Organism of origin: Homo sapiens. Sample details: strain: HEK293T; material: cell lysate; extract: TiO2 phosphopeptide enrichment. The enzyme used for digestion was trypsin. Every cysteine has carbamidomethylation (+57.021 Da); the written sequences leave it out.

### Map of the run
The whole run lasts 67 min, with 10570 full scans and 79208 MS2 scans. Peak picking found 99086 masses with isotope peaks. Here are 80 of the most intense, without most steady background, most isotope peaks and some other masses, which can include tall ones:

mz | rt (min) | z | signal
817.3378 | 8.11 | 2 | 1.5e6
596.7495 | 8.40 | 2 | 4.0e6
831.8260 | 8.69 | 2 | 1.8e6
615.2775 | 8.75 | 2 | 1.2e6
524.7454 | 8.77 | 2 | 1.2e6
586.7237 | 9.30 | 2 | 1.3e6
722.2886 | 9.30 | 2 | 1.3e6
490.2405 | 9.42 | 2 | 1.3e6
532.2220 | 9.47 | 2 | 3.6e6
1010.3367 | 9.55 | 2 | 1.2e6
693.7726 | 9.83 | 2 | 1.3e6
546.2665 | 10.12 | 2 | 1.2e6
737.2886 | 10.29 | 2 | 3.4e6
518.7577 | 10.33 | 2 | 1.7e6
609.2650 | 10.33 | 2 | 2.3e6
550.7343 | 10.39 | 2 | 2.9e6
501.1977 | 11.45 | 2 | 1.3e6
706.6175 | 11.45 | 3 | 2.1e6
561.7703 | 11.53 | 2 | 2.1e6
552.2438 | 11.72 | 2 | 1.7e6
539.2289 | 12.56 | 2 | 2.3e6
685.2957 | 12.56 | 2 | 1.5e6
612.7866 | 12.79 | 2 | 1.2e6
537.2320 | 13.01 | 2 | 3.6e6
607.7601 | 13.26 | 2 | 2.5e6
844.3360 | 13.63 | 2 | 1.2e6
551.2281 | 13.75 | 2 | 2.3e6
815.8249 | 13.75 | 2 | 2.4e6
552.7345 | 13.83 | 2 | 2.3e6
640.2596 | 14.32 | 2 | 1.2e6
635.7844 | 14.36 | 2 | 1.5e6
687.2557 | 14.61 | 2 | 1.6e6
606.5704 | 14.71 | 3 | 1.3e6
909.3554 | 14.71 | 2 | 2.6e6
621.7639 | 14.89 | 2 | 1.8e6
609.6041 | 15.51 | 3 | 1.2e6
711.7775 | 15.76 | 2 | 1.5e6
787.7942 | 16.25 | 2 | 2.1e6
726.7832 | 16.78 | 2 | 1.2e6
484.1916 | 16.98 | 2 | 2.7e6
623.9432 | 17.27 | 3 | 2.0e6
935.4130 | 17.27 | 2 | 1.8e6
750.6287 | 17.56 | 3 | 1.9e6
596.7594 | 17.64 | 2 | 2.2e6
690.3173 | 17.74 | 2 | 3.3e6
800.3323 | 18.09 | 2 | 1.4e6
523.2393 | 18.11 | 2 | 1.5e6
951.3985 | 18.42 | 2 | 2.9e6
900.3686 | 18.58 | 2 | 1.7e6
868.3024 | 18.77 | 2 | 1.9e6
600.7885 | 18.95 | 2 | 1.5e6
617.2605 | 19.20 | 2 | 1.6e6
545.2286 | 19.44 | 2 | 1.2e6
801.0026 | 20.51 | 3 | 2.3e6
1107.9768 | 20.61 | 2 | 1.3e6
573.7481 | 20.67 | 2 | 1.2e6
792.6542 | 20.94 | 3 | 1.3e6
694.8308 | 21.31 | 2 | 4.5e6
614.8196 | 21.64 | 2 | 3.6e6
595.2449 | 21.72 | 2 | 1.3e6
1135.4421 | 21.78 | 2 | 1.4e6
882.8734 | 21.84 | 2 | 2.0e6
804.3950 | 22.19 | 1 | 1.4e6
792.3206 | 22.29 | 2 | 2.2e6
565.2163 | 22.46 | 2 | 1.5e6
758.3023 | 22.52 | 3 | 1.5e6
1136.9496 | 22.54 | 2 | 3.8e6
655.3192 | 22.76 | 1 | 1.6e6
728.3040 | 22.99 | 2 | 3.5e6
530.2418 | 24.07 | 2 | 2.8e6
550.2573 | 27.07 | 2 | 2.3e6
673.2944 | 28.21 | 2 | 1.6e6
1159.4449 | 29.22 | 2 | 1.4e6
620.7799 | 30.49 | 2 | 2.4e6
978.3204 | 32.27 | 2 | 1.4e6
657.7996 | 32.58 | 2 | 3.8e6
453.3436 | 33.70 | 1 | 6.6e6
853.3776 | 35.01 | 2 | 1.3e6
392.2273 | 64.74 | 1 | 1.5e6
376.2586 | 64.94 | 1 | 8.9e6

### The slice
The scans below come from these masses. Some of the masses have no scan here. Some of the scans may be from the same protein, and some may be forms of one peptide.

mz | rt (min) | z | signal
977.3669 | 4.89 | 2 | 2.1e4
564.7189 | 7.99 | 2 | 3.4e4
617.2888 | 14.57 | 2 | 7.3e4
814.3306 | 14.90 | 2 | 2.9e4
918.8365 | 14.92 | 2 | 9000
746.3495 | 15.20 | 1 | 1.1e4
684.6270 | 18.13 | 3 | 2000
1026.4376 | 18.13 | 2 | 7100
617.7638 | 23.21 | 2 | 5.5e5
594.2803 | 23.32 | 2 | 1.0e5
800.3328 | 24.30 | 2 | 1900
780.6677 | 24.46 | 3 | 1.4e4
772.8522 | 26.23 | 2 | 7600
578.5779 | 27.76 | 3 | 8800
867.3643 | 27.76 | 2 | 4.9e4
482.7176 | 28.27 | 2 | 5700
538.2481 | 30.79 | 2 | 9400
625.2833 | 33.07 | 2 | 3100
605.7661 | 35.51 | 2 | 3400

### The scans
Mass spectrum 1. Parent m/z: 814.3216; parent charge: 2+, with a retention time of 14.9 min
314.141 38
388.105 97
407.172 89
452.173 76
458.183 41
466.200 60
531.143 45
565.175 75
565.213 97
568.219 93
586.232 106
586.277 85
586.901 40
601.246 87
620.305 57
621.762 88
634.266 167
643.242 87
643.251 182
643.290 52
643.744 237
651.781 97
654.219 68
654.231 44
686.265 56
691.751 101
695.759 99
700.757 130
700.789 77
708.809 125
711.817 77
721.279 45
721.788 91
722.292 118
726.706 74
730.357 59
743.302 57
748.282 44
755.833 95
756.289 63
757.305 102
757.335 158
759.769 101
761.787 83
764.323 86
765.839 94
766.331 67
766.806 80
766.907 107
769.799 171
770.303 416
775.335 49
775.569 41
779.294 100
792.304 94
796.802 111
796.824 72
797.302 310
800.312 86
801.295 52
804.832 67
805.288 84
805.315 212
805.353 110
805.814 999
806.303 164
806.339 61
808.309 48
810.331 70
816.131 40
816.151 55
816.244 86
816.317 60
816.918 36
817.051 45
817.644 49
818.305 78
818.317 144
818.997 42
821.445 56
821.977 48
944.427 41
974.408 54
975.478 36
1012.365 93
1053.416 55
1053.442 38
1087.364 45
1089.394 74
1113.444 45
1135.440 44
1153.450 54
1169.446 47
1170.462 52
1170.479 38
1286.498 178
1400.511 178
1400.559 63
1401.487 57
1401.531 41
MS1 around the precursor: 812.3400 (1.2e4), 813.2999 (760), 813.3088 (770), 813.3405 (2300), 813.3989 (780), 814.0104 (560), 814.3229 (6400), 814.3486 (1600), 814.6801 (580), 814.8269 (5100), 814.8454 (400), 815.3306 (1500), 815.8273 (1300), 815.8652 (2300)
Fragment assignments: 314.141 (y3); 654.231 (y5); 810.331 (y6); 1113.444 (y9); 1170.462 (y10); 643.242 (y11++); 1400.511 (y12); 700.757 (y12++); 757.305 (y13++); 458.183 (b4); 818.317 (b8); 974.408 (b9); 1401.531 (b12); 769.799 (b13++); 792.304 (y6-H2O); 1153.450 (y10-NH3); 691.751 (y12-H2O++); 748.282 (y13-H2O++); 686.265 (b7-NH3); 800.312 (b8-H2O); 801.295 (b8-NH3); 1053.442 (b10-H2O); 805.315 (prec-H2O++); 805.814 (prec-NH3++)
Sequence: NIDDGTSDRPY[+79.9663]SHA
Chance of being right: 0.99
Protein: Large ribosomal subunit protein eL27 (RPL27, P61353)

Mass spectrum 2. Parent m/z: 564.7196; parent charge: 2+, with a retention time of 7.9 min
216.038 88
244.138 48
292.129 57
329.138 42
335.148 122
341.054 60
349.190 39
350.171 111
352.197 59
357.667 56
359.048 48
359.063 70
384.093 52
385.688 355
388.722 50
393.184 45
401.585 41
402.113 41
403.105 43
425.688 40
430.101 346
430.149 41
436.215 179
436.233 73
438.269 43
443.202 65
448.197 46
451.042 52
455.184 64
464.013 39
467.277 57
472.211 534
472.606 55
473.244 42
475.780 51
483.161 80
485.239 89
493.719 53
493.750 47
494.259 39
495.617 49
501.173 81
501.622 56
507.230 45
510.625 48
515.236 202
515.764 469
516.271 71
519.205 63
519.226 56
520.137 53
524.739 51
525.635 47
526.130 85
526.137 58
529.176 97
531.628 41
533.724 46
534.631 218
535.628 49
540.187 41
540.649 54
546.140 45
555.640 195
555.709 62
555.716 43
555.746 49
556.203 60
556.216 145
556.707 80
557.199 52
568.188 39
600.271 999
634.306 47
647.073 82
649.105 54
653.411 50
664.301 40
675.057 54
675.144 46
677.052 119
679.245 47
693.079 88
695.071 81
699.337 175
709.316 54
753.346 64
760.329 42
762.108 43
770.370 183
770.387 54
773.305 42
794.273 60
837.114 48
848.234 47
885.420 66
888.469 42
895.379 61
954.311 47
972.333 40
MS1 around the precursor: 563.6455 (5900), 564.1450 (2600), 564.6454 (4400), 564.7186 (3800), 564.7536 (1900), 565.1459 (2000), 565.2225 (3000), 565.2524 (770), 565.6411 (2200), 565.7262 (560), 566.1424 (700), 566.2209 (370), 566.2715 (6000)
Fragment assignments: 335.148 (y2); 472.211 (y3); 600.271 (y4); 699.337 (y5); 350.171 (y5++); 770.370 (y6); 385.688 (y6++); 443.202 (y7++); 359.063 (b2); 430.101 (b3); 529.176 (b4); 794.273 (b6); 954.311 (b7); 455.184 (y3-NH3); 292.129 (y4-NH3++); 753.346 (y6-NH3); 341.054 (b2-H2O); 216.038 (a1); 402.113 (a3); 501.173 (a4); 555.716 (prec-H2O++); 556.203 (prec-NH3++); 436.233 (int(AVQH)); 556.707 (prec-NH3++ M+1)
Sequence: Y[+79.9663]DAVQHCR
Chance of being right: 0.99
Protein: Choline-phosphate cytidylyltransferase A (PCYT1A, P49585)

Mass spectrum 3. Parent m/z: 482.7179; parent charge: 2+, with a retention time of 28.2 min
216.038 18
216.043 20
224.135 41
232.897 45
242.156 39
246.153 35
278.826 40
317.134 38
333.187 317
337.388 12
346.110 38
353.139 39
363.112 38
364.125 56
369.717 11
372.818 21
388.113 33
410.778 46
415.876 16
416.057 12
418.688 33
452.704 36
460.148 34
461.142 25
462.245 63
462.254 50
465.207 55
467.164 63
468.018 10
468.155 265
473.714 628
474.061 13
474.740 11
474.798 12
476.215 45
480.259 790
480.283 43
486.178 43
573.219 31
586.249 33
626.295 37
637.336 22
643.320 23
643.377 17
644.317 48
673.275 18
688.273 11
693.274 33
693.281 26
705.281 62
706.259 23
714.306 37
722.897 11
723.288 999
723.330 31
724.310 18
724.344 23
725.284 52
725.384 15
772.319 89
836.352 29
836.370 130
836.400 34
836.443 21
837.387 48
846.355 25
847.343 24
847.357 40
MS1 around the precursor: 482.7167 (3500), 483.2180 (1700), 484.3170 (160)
Fragment assignments: 246.153 (y2); 333.187 (y3); 480.259 (y4); 723.288 (y5); 836.370 (y6); 418.688 (y6++); 462.245 (y4-H2O); 705.281 (y5-H2O); 706.259 (y5-NH3); 353.139 (y5-H2O++); 224.135 (b2-H2O); 467.164 (b3-H2O); 468.155 (b3-NH3); 772.319 (b6-H2O); 473.714 (prec-H2O++); 216.043 (Y(ph) immonium)
Sequence: QLY[+79.9663]FSAR
Chance of being right: 0.99
Protein: Histone-lysine N-methyltransferase EHMT1 (EHMT1, Q9H9B1)

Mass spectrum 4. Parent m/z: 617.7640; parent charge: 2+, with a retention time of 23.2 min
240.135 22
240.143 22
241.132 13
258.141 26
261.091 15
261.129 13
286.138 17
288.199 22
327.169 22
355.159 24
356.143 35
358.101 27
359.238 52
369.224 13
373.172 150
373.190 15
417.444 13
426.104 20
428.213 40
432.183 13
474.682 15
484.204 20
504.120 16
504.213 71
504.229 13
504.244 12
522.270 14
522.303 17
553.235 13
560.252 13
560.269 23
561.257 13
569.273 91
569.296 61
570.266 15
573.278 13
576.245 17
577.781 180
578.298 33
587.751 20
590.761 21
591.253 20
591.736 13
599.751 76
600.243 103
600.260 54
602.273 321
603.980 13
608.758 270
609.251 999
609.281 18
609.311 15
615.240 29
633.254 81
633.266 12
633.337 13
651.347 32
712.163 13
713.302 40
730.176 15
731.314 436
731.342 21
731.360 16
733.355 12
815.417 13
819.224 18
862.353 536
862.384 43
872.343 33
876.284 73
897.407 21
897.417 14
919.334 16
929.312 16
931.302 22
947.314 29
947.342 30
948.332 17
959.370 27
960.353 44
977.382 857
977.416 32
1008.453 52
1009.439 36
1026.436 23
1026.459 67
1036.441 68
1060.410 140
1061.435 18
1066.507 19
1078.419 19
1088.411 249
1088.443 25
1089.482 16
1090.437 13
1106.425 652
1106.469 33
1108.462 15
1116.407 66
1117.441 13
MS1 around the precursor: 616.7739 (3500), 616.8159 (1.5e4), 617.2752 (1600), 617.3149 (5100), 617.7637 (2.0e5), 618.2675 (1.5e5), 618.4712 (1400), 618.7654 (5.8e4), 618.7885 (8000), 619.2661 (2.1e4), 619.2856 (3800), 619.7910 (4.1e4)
Fragment assignments: 288.199 (y2); 359.238 (y3); 602.273 (y4); 731.314 (y5); 862.353 (y6); 977.382 (y7); 1106.425 (y8); 258.141 (b2); 373.172 (b3); 504.213 (b4); 633.254 (b5); 876.284 (b6); 947.314 (b7); 1060.410 (b8); 713.302 (y5-H2O); 959.370 (y7-H2O); 960.353 (y7-NH3); 1088.411 (y8-H2O); 240.135 (b2-H2O); 355.159 (b3-H2O); 356.143 (b3-NH3); 615.240 (b5-H2O); 929.312 (b7-H2O); 608.758 (prec-H2O++); 609.251 (prec-NH3++); 261.091 (int(ME)); 504.120 (int(MEY[+79.9663]))
Sequence: KEDMEY[+79.9663]ALR
Chance of being right: 0.99
Protein: Serine/arginine-rich splicing factor 9 (SRSF9, Q13242)

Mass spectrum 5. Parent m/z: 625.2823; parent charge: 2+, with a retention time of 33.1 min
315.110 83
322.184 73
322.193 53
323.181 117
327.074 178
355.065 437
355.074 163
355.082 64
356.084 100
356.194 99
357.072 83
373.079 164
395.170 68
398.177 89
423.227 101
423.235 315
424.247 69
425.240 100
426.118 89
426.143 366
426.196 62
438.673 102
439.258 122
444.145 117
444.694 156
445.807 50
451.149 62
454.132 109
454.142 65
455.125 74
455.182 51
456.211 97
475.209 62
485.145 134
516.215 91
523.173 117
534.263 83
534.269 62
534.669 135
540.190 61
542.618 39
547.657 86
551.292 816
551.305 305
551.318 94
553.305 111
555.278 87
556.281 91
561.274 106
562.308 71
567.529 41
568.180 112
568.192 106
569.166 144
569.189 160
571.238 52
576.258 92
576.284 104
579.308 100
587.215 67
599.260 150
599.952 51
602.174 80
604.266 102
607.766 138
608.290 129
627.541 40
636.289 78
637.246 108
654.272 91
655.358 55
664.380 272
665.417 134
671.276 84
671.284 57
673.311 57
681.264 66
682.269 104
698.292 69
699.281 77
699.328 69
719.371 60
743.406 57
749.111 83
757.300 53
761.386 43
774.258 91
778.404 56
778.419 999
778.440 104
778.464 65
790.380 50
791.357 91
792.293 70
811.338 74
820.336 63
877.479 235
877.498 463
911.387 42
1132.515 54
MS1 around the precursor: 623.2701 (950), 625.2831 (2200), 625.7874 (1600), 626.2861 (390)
Fragment assignments: 322.184 (y2); 423.235 (y3); 551.292 (y4); 664.380 (y5); 778.419 (y6); 877.498 (y7); 373.079 (b2); 699.281 (b5); 534.269 (y4-NH3); 761.386 (y6-NH3); 355.065 (b2-H2O); 454.142 (b3-H2O); 568.180 (b4-H2O); 569.166 (b4-NH3); 681.264 (b5-H2O); 444.145 (a3); 671.276 (a5); 576.284 (prec-H3PO4++); 356.194 (int(NIQ))
Sequence: EY[+79.9663]VNIQTFR
Chance of being right: 0.99
Protein: Inositol polyphosphate 5-phosphatase OCRL (OCRL, Q01968)

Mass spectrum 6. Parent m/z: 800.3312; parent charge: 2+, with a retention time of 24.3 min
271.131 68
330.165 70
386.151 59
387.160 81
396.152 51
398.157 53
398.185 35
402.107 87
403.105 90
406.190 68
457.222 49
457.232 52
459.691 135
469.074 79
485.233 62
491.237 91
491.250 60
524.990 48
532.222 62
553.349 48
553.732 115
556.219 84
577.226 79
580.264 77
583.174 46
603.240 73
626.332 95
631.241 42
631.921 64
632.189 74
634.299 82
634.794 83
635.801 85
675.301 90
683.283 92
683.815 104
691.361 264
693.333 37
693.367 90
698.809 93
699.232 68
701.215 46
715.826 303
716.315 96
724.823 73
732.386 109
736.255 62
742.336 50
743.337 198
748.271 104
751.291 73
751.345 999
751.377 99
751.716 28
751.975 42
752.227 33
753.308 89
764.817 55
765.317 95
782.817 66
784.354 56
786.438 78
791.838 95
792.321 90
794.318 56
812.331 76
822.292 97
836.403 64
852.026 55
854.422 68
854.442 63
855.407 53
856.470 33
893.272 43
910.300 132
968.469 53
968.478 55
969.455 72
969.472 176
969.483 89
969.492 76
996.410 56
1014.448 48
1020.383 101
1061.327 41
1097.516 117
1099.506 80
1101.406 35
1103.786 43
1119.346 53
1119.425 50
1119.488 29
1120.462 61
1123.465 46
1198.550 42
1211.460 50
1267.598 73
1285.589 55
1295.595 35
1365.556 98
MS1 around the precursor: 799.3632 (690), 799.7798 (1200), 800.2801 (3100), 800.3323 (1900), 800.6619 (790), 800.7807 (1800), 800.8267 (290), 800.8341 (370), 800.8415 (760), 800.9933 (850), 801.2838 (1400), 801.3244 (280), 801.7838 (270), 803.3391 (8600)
Fragment assignments: 491.250 (y4); 691.361 (y6); 854.422 (y7); 968.469 (y8); 1097.516 (y9); 1198.550 (y10); 1365.556 (y11); 683.283 (y11++); 764.817 (y12++); 402.107 (b3); 632.189 (b5); 836.403 (y7-H2O); 1267.598 (y11-H3PO4); 634.299 (y11-H3PO4++); 715.826 (y12-H3PO4++); 751.345 (prec-H3PO4++); 330.165 (int(SLE)); 765.317 (y12++ M+1)
Sequence: AYS[+79.9663]TENYSLESQK
Chance of being right: 0.90
Protein: FYVE, RhoGEF and PH domain-containing protein 6 (FGD6, Q6ZV73)

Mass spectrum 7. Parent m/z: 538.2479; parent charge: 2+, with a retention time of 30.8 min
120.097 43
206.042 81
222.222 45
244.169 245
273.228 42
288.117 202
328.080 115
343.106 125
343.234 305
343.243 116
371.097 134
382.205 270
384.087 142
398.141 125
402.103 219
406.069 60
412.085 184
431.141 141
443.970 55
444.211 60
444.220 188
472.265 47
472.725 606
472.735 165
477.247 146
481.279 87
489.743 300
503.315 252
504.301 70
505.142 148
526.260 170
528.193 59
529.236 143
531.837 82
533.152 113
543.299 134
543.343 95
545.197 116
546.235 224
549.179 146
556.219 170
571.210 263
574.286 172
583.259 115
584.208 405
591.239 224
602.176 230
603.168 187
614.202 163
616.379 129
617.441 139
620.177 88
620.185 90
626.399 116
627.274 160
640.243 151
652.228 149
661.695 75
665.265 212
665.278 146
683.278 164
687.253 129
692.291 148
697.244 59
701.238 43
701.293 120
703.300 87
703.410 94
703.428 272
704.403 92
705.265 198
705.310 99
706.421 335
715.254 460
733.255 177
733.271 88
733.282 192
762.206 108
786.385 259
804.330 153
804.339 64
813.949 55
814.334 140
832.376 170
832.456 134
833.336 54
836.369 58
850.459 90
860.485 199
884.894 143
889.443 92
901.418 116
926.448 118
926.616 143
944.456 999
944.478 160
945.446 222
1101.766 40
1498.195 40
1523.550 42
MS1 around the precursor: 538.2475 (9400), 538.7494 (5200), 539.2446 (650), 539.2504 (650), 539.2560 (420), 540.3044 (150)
Fragment assignments: 244.169 (y2); 343.234 (y3); 543.343 (y5); 786.385 (y6); 444.220 (y7++); 944.456 (y8); 472.725 (y8++); 533.152 (b4); 620.177 (b5); 733.255 (b6); 926.448 (y8-H2O); 602.176 (b5-H2O); 715.254 (b6-H2O); 814.334 (b7-H2O); 705.265 (a6); 529.236 (prec-H2O++)
Sequence: MGTY[+79.9663]SLVPK
Chance of being right: 0.99
Protein: Histone-lysine N-methyltransferase EHMT1 (EHMT1, Q9H9B1)

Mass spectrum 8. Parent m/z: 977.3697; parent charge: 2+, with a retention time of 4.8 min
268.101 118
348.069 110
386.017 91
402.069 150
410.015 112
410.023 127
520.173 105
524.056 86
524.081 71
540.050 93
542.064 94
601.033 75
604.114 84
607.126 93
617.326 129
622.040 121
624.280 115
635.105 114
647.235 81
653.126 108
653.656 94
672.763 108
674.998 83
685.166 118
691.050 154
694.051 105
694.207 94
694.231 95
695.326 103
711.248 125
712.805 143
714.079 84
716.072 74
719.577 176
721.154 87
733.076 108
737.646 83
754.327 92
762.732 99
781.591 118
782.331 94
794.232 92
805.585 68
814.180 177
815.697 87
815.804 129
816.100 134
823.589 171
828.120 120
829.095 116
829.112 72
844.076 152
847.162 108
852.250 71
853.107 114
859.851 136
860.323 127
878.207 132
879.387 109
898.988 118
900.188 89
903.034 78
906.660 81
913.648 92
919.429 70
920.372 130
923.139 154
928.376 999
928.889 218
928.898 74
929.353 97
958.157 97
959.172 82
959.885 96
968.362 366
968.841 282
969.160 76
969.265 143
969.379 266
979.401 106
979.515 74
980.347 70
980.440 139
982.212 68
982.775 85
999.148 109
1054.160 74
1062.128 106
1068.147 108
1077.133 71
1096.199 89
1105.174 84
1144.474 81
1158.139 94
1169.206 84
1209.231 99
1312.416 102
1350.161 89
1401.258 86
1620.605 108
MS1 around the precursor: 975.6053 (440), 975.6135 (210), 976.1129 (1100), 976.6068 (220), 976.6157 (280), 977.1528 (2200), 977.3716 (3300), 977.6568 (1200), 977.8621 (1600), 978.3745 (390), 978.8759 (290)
Fragment assignments: 624.280 (y6); 695.326 (y7); 919.429 (y9); 711.248 (b7-H3PO4); 1312.416 (b12-H2O); 928.376 (prec-H3PO4++); 968.362 (prec-H2O++); 968.841 (prec-NH3++)
Sequence: RGSSSS[+79.9663]S[+79.9663]PEHSASSDSTK
Chance of being right: 0.10
Lower-ranked matches: RGSS[+79.9663]SSS[+79.9663]PEHSASSDSTK - 0.10; RGS[+79.9663]SSSS[+79.9663]PEHSASSDSTK - 0.10; RGSSS[+79.9663]SS[+79.9663]PEHSASSDSTK - 0.05
Positional isomers that this scan does not fully resolve.
Protein: Ubiquitin carboxyl-terminal hydrolase 36 (USP36, Q9P275), if the peptide is right

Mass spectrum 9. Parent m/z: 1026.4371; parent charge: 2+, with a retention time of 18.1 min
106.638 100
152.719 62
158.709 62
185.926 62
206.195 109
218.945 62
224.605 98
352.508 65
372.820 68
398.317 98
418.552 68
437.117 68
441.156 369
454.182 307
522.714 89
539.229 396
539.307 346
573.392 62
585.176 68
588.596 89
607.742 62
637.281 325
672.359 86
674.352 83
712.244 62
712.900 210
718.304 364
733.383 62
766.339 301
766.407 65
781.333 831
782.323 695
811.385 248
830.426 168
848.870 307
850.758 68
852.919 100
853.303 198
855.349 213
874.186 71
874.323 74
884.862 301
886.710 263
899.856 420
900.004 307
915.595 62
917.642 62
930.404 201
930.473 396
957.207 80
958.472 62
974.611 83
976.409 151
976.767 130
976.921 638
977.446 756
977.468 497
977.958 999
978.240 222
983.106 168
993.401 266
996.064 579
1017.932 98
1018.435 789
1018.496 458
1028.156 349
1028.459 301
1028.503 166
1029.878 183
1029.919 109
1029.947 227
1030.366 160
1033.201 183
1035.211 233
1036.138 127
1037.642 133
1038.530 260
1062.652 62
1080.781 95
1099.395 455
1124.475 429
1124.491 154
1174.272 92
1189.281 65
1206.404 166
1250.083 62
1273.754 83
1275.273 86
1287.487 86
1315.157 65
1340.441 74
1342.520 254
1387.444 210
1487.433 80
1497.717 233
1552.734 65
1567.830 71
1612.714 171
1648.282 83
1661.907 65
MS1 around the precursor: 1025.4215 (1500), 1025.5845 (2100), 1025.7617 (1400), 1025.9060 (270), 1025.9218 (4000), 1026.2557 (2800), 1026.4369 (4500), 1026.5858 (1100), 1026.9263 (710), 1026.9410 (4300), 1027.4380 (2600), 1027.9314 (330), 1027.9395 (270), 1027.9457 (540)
Fragment assignments: 539.229 (y4); 781.333 (y6); 1124.475 (y9); 441.156 (b3); 637.281 (b5); 539.307 (b5-H3PO4); 830.426 (b7-H3PO4); 977.446 (prec-H3PO4++); 1017.932 (prec-NH3++)
Sequence: MKT[+79.9663]PVQYSQQQNS[+79.9663]PQK
Chance of being right: 0.90
Protein: Proliferation marker protein Ki-67 (MKI67, P46013)

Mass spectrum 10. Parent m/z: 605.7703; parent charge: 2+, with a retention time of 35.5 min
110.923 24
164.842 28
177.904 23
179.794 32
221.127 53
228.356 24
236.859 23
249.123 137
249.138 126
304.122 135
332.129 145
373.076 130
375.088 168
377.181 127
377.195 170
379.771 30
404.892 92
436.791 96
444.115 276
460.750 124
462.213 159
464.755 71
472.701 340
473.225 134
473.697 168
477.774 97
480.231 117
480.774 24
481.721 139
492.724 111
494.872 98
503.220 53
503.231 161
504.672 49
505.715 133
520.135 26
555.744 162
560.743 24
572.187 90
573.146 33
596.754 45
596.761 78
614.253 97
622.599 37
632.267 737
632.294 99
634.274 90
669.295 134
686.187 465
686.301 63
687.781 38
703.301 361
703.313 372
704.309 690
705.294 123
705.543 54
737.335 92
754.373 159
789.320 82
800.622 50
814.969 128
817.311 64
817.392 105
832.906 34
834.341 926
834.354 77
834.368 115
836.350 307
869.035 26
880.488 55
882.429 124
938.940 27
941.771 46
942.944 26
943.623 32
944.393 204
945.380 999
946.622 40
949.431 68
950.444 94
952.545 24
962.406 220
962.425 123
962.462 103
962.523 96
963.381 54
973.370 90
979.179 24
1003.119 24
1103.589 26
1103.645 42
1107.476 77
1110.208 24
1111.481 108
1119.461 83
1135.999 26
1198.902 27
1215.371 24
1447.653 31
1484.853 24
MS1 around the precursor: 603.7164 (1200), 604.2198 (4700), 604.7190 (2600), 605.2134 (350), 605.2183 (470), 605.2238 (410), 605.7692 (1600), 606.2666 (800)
Fragment assignments: 503.231 (y3); 632.267 (y4); 703.301 (y5); 834.341 (y6); 962.406 (y7); 249.123 (b2); 377.181 (b3); 614.253 (y4-H2O); 817.311 (y6-NH3); 944.393 (y7-H2O); 945.380 (y7-NH3); 472.701 (y7-H2O++); 221.127 (a2); 596.761 (prec-H2O++); 332.129 (int(MAE)); 444.115 (int(AEY[+79.9663]))
Sequence: TFQMAEY[+79.9663]LK
Chance of being right: 0.90
Protein: Replication factor C subunit 2 (RFC2, P35250)

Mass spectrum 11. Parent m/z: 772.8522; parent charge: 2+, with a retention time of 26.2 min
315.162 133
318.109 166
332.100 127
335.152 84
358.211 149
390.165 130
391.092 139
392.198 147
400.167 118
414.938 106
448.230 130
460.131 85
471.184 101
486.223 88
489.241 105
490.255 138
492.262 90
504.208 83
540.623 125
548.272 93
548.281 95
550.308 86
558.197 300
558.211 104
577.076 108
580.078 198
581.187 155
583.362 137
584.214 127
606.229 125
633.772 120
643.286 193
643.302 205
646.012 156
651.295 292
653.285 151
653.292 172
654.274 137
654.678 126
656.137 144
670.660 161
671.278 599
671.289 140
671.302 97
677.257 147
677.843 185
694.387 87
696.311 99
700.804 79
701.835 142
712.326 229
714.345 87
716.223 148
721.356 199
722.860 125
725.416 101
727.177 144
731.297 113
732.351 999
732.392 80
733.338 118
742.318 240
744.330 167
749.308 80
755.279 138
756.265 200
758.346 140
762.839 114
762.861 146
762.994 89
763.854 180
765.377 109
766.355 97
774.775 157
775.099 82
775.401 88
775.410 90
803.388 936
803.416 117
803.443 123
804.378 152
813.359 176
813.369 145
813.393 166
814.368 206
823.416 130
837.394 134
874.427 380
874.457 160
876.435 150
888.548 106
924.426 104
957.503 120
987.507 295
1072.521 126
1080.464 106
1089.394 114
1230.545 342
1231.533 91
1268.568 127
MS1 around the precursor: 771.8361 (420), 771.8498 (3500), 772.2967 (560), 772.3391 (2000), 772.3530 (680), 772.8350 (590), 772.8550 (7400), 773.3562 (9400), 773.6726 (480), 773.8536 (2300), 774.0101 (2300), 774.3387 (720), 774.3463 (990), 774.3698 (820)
Fragment assignments: 548.272 (y6); 732.351 (y8); 803.388 (y9); 874.427 (y10); 987.507 (y11); 1230.545 (y12); 651.295 (y13++); 315.162 (b4); 558.197 (b5); 671.278 (b6); 742.318 (b7); 813.359 (b8); 714.345 (y8-H2O); 643.286 (a6); 763.854 (prec-H2O++)
Sequence: SGVAY[+79.9663]IAAPSGSAADK
Chance of being right: 0.90
Protein: Bifunctional purine biosynthesis protein ATIC (ATIC, P31939)

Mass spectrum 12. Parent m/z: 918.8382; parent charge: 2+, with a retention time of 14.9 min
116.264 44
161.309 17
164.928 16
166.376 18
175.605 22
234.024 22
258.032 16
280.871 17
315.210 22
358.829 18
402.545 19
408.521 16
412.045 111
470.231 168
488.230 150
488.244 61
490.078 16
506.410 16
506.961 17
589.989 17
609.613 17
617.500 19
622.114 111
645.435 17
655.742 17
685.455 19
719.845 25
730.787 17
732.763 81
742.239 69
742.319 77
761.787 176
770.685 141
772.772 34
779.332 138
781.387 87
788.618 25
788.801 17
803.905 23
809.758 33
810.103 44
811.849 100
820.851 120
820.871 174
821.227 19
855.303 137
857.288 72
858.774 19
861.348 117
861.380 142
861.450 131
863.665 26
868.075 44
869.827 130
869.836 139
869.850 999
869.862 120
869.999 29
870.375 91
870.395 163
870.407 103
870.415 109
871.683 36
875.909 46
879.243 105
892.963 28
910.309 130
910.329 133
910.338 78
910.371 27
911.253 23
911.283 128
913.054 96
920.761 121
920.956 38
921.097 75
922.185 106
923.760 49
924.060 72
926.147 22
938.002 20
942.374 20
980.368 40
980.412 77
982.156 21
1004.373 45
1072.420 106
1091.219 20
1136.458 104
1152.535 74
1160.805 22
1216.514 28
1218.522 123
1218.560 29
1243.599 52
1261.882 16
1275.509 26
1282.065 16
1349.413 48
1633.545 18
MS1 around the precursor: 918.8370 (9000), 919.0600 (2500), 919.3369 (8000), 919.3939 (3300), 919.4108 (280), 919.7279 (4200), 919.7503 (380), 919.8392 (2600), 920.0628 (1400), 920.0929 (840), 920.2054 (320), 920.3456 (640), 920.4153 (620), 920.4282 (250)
Fragment assignments: no ion series assigned
Sequence: no reliable match

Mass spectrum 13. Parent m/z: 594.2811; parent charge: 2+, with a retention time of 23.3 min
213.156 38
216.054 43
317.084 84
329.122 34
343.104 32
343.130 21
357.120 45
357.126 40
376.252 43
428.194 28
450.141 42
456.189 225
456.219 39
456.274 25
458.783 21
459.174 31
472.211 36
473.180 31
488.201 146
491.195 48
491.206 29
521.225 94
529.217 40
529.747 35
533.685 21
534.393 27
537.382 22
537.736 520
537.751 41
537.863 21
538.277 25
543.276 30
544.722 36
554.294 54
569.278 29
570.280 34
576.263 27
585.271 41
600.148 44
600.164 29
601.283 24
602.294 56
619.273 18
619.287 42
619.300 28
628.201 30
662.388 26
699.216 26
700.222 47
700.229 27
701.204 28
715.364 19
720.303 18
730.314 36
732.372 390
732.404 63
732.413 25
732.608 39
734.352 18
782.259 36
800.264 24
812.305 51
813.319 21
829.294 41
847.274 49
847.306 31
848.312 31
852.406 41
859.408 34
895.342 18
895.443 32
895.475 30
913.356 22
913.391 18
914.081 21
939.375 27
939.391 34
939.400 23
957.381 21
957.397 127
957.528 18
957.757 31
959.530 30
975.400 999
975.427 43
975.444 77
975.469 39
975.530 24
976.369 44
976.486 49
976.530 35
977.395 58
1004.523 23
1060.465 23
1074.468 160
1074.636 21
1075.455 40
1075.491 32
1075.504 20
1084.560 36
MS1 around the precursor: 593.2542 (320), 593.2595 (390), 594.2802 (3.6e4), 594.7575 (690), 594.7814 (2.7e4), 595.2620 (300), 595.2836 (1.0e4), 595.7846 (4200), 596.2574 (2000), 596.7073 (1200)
Fragment assignments: 376.252 (y3); 619.287 (y4); 732.372 (y5); 975.400 (y6); 488.201 (y6++); 1074.468 (y7); 537.736 (y7++); 213.156 (b2); 456.189 (b3); 569.278 (b4); 812.305 (b5); 913.356 (b6); 521.225 (b7++); 601.283 (y4-H2O); 957.381 (y6-H2O); 529.217 (y7-NH3++); 895.342 (b6-H2O); 428.194 (a3); 585.271 (prec-H2O++); 343.104 (int(VY[+79.9663])); 357.120 (int(Y[+79.9663]L)); 473.180 (int(Y[+79.9663]TK)); 600.148 (int(Y[+79.9663]LY[+79.9663])); 699.216 (int(VY[+79.9663]LY[+79.9663]))
Sequence: IVY[+79.9663]LY[+79.9663]TKK
Chance of being right: 0.99
Protein: Large ribosomal subunit protein eL34 (RPL34, P49207)

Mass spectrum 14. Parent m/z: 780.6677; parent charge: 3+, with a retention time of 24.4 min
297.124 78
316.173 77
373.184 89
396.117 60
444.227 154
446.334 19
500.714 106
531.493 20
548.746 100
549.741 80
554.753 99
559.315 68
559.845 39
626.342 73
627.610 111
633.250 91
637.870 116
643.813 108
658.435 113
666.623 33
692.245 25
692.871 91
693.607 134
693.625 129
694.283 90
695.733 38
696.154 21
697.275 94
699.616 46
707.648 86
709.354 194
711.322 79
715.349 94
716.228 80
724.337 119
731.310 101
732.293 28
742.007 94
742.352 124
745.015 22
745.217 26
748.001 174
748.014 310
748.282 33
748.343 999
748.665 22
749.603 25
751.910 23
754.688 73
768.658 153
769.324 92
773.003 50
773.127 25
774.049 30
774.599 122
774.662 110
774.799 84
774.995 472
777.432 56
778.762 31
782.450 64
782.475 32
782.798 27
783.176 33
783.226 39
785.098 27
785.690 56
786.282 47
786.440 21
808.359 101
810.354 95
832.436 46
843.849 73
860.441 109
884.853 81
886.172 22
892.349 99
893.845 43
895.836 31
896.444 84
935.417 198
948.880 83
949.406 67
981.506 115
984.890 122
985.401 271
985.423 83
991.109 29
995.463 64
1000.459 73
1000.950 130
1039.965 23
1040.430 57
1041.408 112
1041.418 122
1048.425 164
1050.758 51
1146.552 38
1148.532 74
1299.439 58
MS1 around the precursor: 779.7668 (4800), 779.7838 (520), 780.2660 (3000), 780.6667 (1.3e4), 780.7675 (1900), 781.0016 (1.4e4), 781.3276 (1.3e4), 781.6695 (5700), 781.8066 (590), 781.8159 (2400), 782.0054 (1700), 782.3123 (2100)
Fragment assignments: 548.746 (y9++); 892.349 (y14++); 948.880 (y15++); 1048.425 (y17++); 373.184 (b3); 444.227 (b4); 711.322 (y12-H3PO4++); 935.417 (y16-H3PO4++); 626.342 (b6-H3PO4); 1146.552 (b10-H3PO4); 748.014 (prec-H3PO4+++); 774.662 (prec-H2O+++); 774.995 (prec-NH3+++)
Sequence: MLQAIS[+79.9663]PKQS[+79.9663]PSSS[+79.9663]PTRER
Chance of being right: 0.35
Lower-ranked matches: MLQAIS[+79.9663]PKQS[+79.9663]PS[+79.9663]SSPTRER - 0.20; MLQAIS[+79.9663]PKQS[+79.9663]PSS[+79.9663]SPTRER - 0.10; MLQAIS[+79.9663]PKQS[+79.9663]PSSSPT[+79.9663]RER - 0.05
Positional isomers that this scan does not fully resolve.
Protein: Choline-phosphate cytidylyltransferase A (PCYT1A, P49585), if the peptide is right

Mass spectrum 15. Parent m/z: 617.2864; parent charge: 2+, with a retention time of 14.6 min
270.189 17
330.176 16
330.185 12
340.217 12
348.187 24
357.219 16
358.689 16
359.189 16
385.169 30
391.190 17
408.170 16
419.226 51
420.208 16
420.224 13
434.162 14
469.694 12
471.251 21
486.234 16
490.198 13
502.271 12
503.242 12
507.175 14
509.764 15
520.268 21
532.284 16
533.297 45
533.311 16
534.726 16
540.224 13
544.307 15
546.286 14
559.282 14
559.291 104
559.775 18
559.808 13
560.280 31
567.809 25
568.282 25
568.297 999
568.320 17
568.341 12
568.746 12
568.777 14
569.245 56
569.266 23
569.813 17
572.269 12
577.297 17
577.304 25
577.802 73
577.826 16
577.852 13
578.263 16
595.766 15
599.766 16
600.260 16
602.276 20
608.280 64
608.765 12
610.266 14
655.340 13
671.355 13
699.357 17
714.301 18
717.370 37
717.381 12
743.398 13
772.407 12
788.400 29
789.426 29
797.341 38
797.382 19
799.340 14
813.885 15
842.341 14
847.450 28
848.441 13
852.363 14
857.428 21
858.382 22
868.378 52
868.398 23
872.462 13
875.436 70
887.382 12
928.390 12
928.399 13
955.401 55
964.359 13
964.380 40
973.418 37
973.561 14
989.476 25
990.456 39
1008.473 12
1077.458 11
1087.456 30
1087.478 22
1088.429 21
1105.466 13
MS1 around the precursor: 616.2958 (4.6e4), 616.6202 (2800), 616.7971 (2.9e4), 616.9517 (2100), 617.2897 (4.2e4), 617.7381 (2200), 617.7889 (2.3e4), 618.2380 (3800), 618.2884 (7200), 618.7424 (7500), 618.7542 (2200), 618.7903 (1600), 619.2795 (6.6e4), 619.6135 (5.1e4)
Fragment assignments: 348.187 (y3); 419.226 (y4); 520.268 (y5); 797.382 (y7); 964.380 (y8); 1077.458 (y9); 270.189 (b2); 600.260 (b4); 714.301 (b5); 408.170 (b6++); 973.418 (b8); 1087.456 (b9); 330.176 (y3-H2O); 503.242 (y5-NH3); 502.271 (b4-H3PO4); 717.370 (b6-H3PO4); 797.341 (b6-H2O); 359.189 (b6-H3PO4++); 788.400 (b7-H3PO4); 868.378 (b7-H2O); 875.436 (b8-H3PO4); 955.401 (b8-H2O); 989.476 (b9-H3PO4); 568.297 (prec-H3PO4++); 608.280 (prec-H2O++); 608.765 (prec-NH3++)
Sequence: RLS[+79.9663]YNTASNK
Chance of being right: 0.99
Protein: Large ribosomal subunit protein eL34 (RPL34, P49207)

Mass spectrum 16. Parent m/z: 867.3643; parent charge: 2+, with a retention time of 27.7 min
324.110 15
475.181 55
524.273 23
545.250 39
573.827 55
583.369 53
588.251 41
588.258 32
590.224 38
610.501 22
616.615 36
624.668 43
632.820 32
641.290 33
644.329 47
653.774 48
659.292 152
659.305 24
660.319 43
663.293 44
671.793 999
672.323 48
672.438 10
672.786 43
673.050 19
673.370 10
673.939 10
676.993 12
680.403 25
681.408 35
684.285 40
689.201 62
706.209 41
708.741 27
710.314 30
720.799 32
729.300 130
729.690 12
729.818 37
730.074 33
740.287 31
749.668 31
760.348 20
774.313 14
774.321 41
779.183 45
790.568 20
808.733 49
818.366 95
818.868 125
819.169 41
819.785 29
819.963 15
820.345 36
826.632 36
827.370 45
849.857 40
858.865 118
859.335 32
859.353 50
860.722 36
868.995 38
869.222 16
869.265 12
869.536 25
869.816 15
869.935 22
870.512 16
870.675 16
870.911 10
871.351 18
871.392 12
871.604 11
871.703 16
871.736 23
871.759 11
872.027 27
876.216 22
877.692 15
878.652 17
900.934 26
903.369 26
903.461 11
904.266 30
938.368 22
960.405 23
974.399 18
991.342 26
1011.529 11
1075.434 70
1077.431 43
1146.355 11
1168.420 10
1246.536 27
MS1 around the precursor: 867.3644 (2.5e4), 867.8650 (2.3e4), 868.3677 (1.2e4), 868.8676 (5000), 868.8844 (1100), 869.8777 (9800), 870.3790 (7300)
Fragment assignments: 588.251 (y4); 659.292 (y5); 774.321 (y6); 903.369 (y7); 974.399 (y8); 671.793 (y11++); 729.300 (y12++); 960.405 (b8); 1075.434 (b9); 720.799 (y12-NH3++); 818.366 (prec-H3PO4++); 818.868 (prec-H3PO4++ M+1)
Sequence: FEDPRDAEDAIY[+79.9663]GR
Chance of being right: 0.99
Protein: Serine/arginine-rich splicing factor 9 (SRSF9, Q13242)

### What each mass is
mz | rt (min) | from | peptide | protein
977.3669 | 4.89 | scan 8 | RGSSSS[+79.9663]S[+79.9663]PEHSASSDSTK (only a guess) | USP36, if the peptide is right
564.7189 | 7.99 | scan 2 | Y[+79.9663]DAVQHCR | PCYT1A
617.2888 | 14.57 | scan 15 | RLS[+79.9663]YNTASNK | RPL34
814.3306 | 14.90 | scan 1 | NIDDGTSDRPY[+79.9663]SHA | RPL27
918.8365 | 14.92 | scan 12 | unknown | -
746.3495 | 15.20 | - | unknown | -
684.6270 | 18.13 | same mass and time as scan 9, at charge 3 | MKT[+79.9663]PVQYSQQQNS[+79.9663]PQK | MKI67
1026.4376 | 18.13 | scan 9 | MKT[+79.9663]PVQYSQQQNS[+79.9663]PQK | MKI67
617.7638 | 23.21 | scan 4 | KEDMEY[+79.9663]ALR | SRSF9
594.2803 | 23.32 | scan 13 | IVY[+79.9663]LY[+79.9663]TKK | RPL34
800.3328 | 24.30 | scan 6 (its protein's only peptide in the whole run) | AYS[+79.9663]TENYSLESQK | FGD6 (rests on one peptide)
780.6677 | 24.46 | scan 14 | MLQAIS[+79.9663]PKQS[+79.9663]PSSS[+79.9663]PTRER (only a guess) | PCYT1A, if the peptide is right
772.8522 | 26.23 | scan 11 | SGVAY[+79.9663]IAAPSGSAADK | ATIC
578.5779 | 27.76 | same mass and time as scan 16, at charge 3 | FEDPRDAEDAIY[+79.9663]GR | SRSF9
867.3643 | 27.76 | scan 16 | FEDPRDAEDAIY[+79.9663]GR | SRSF9
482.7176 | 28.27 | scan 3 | QLY[+79.9663]FSAR | EHMT1
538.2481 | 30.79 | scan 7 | MGTY[+79.9663]SLVPK | EHMT1
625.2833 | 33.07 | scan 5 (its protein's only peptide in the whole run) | EY[+79.9663]VNIQTFR | OCRL (rests on one peptide)
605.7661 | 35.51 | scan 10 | TFQMAEY[+79.9663]LK | RFC2

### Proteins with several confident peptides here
- Scans 3 and 7: 2 peptides of Histone-lysine N-methyltransferase EHMT1 (EHMT1, Q9H9B1). These scans cover residues 293-301 and 741-747 of its 1298 residues.
- Scans 4 and 16: 2 peptides of Serine/arginine-rich splicing factor 9 (SRSF9, Q13242). These scans cover residues 59-72 and 155-163 of its 221 residues.
- Scans 13 and 15: 2 peptides of Large ribosomal subunit protein eL34 (RPL34, P49207). These scans cover residues 10-19 and 30-37 of its 117 residues.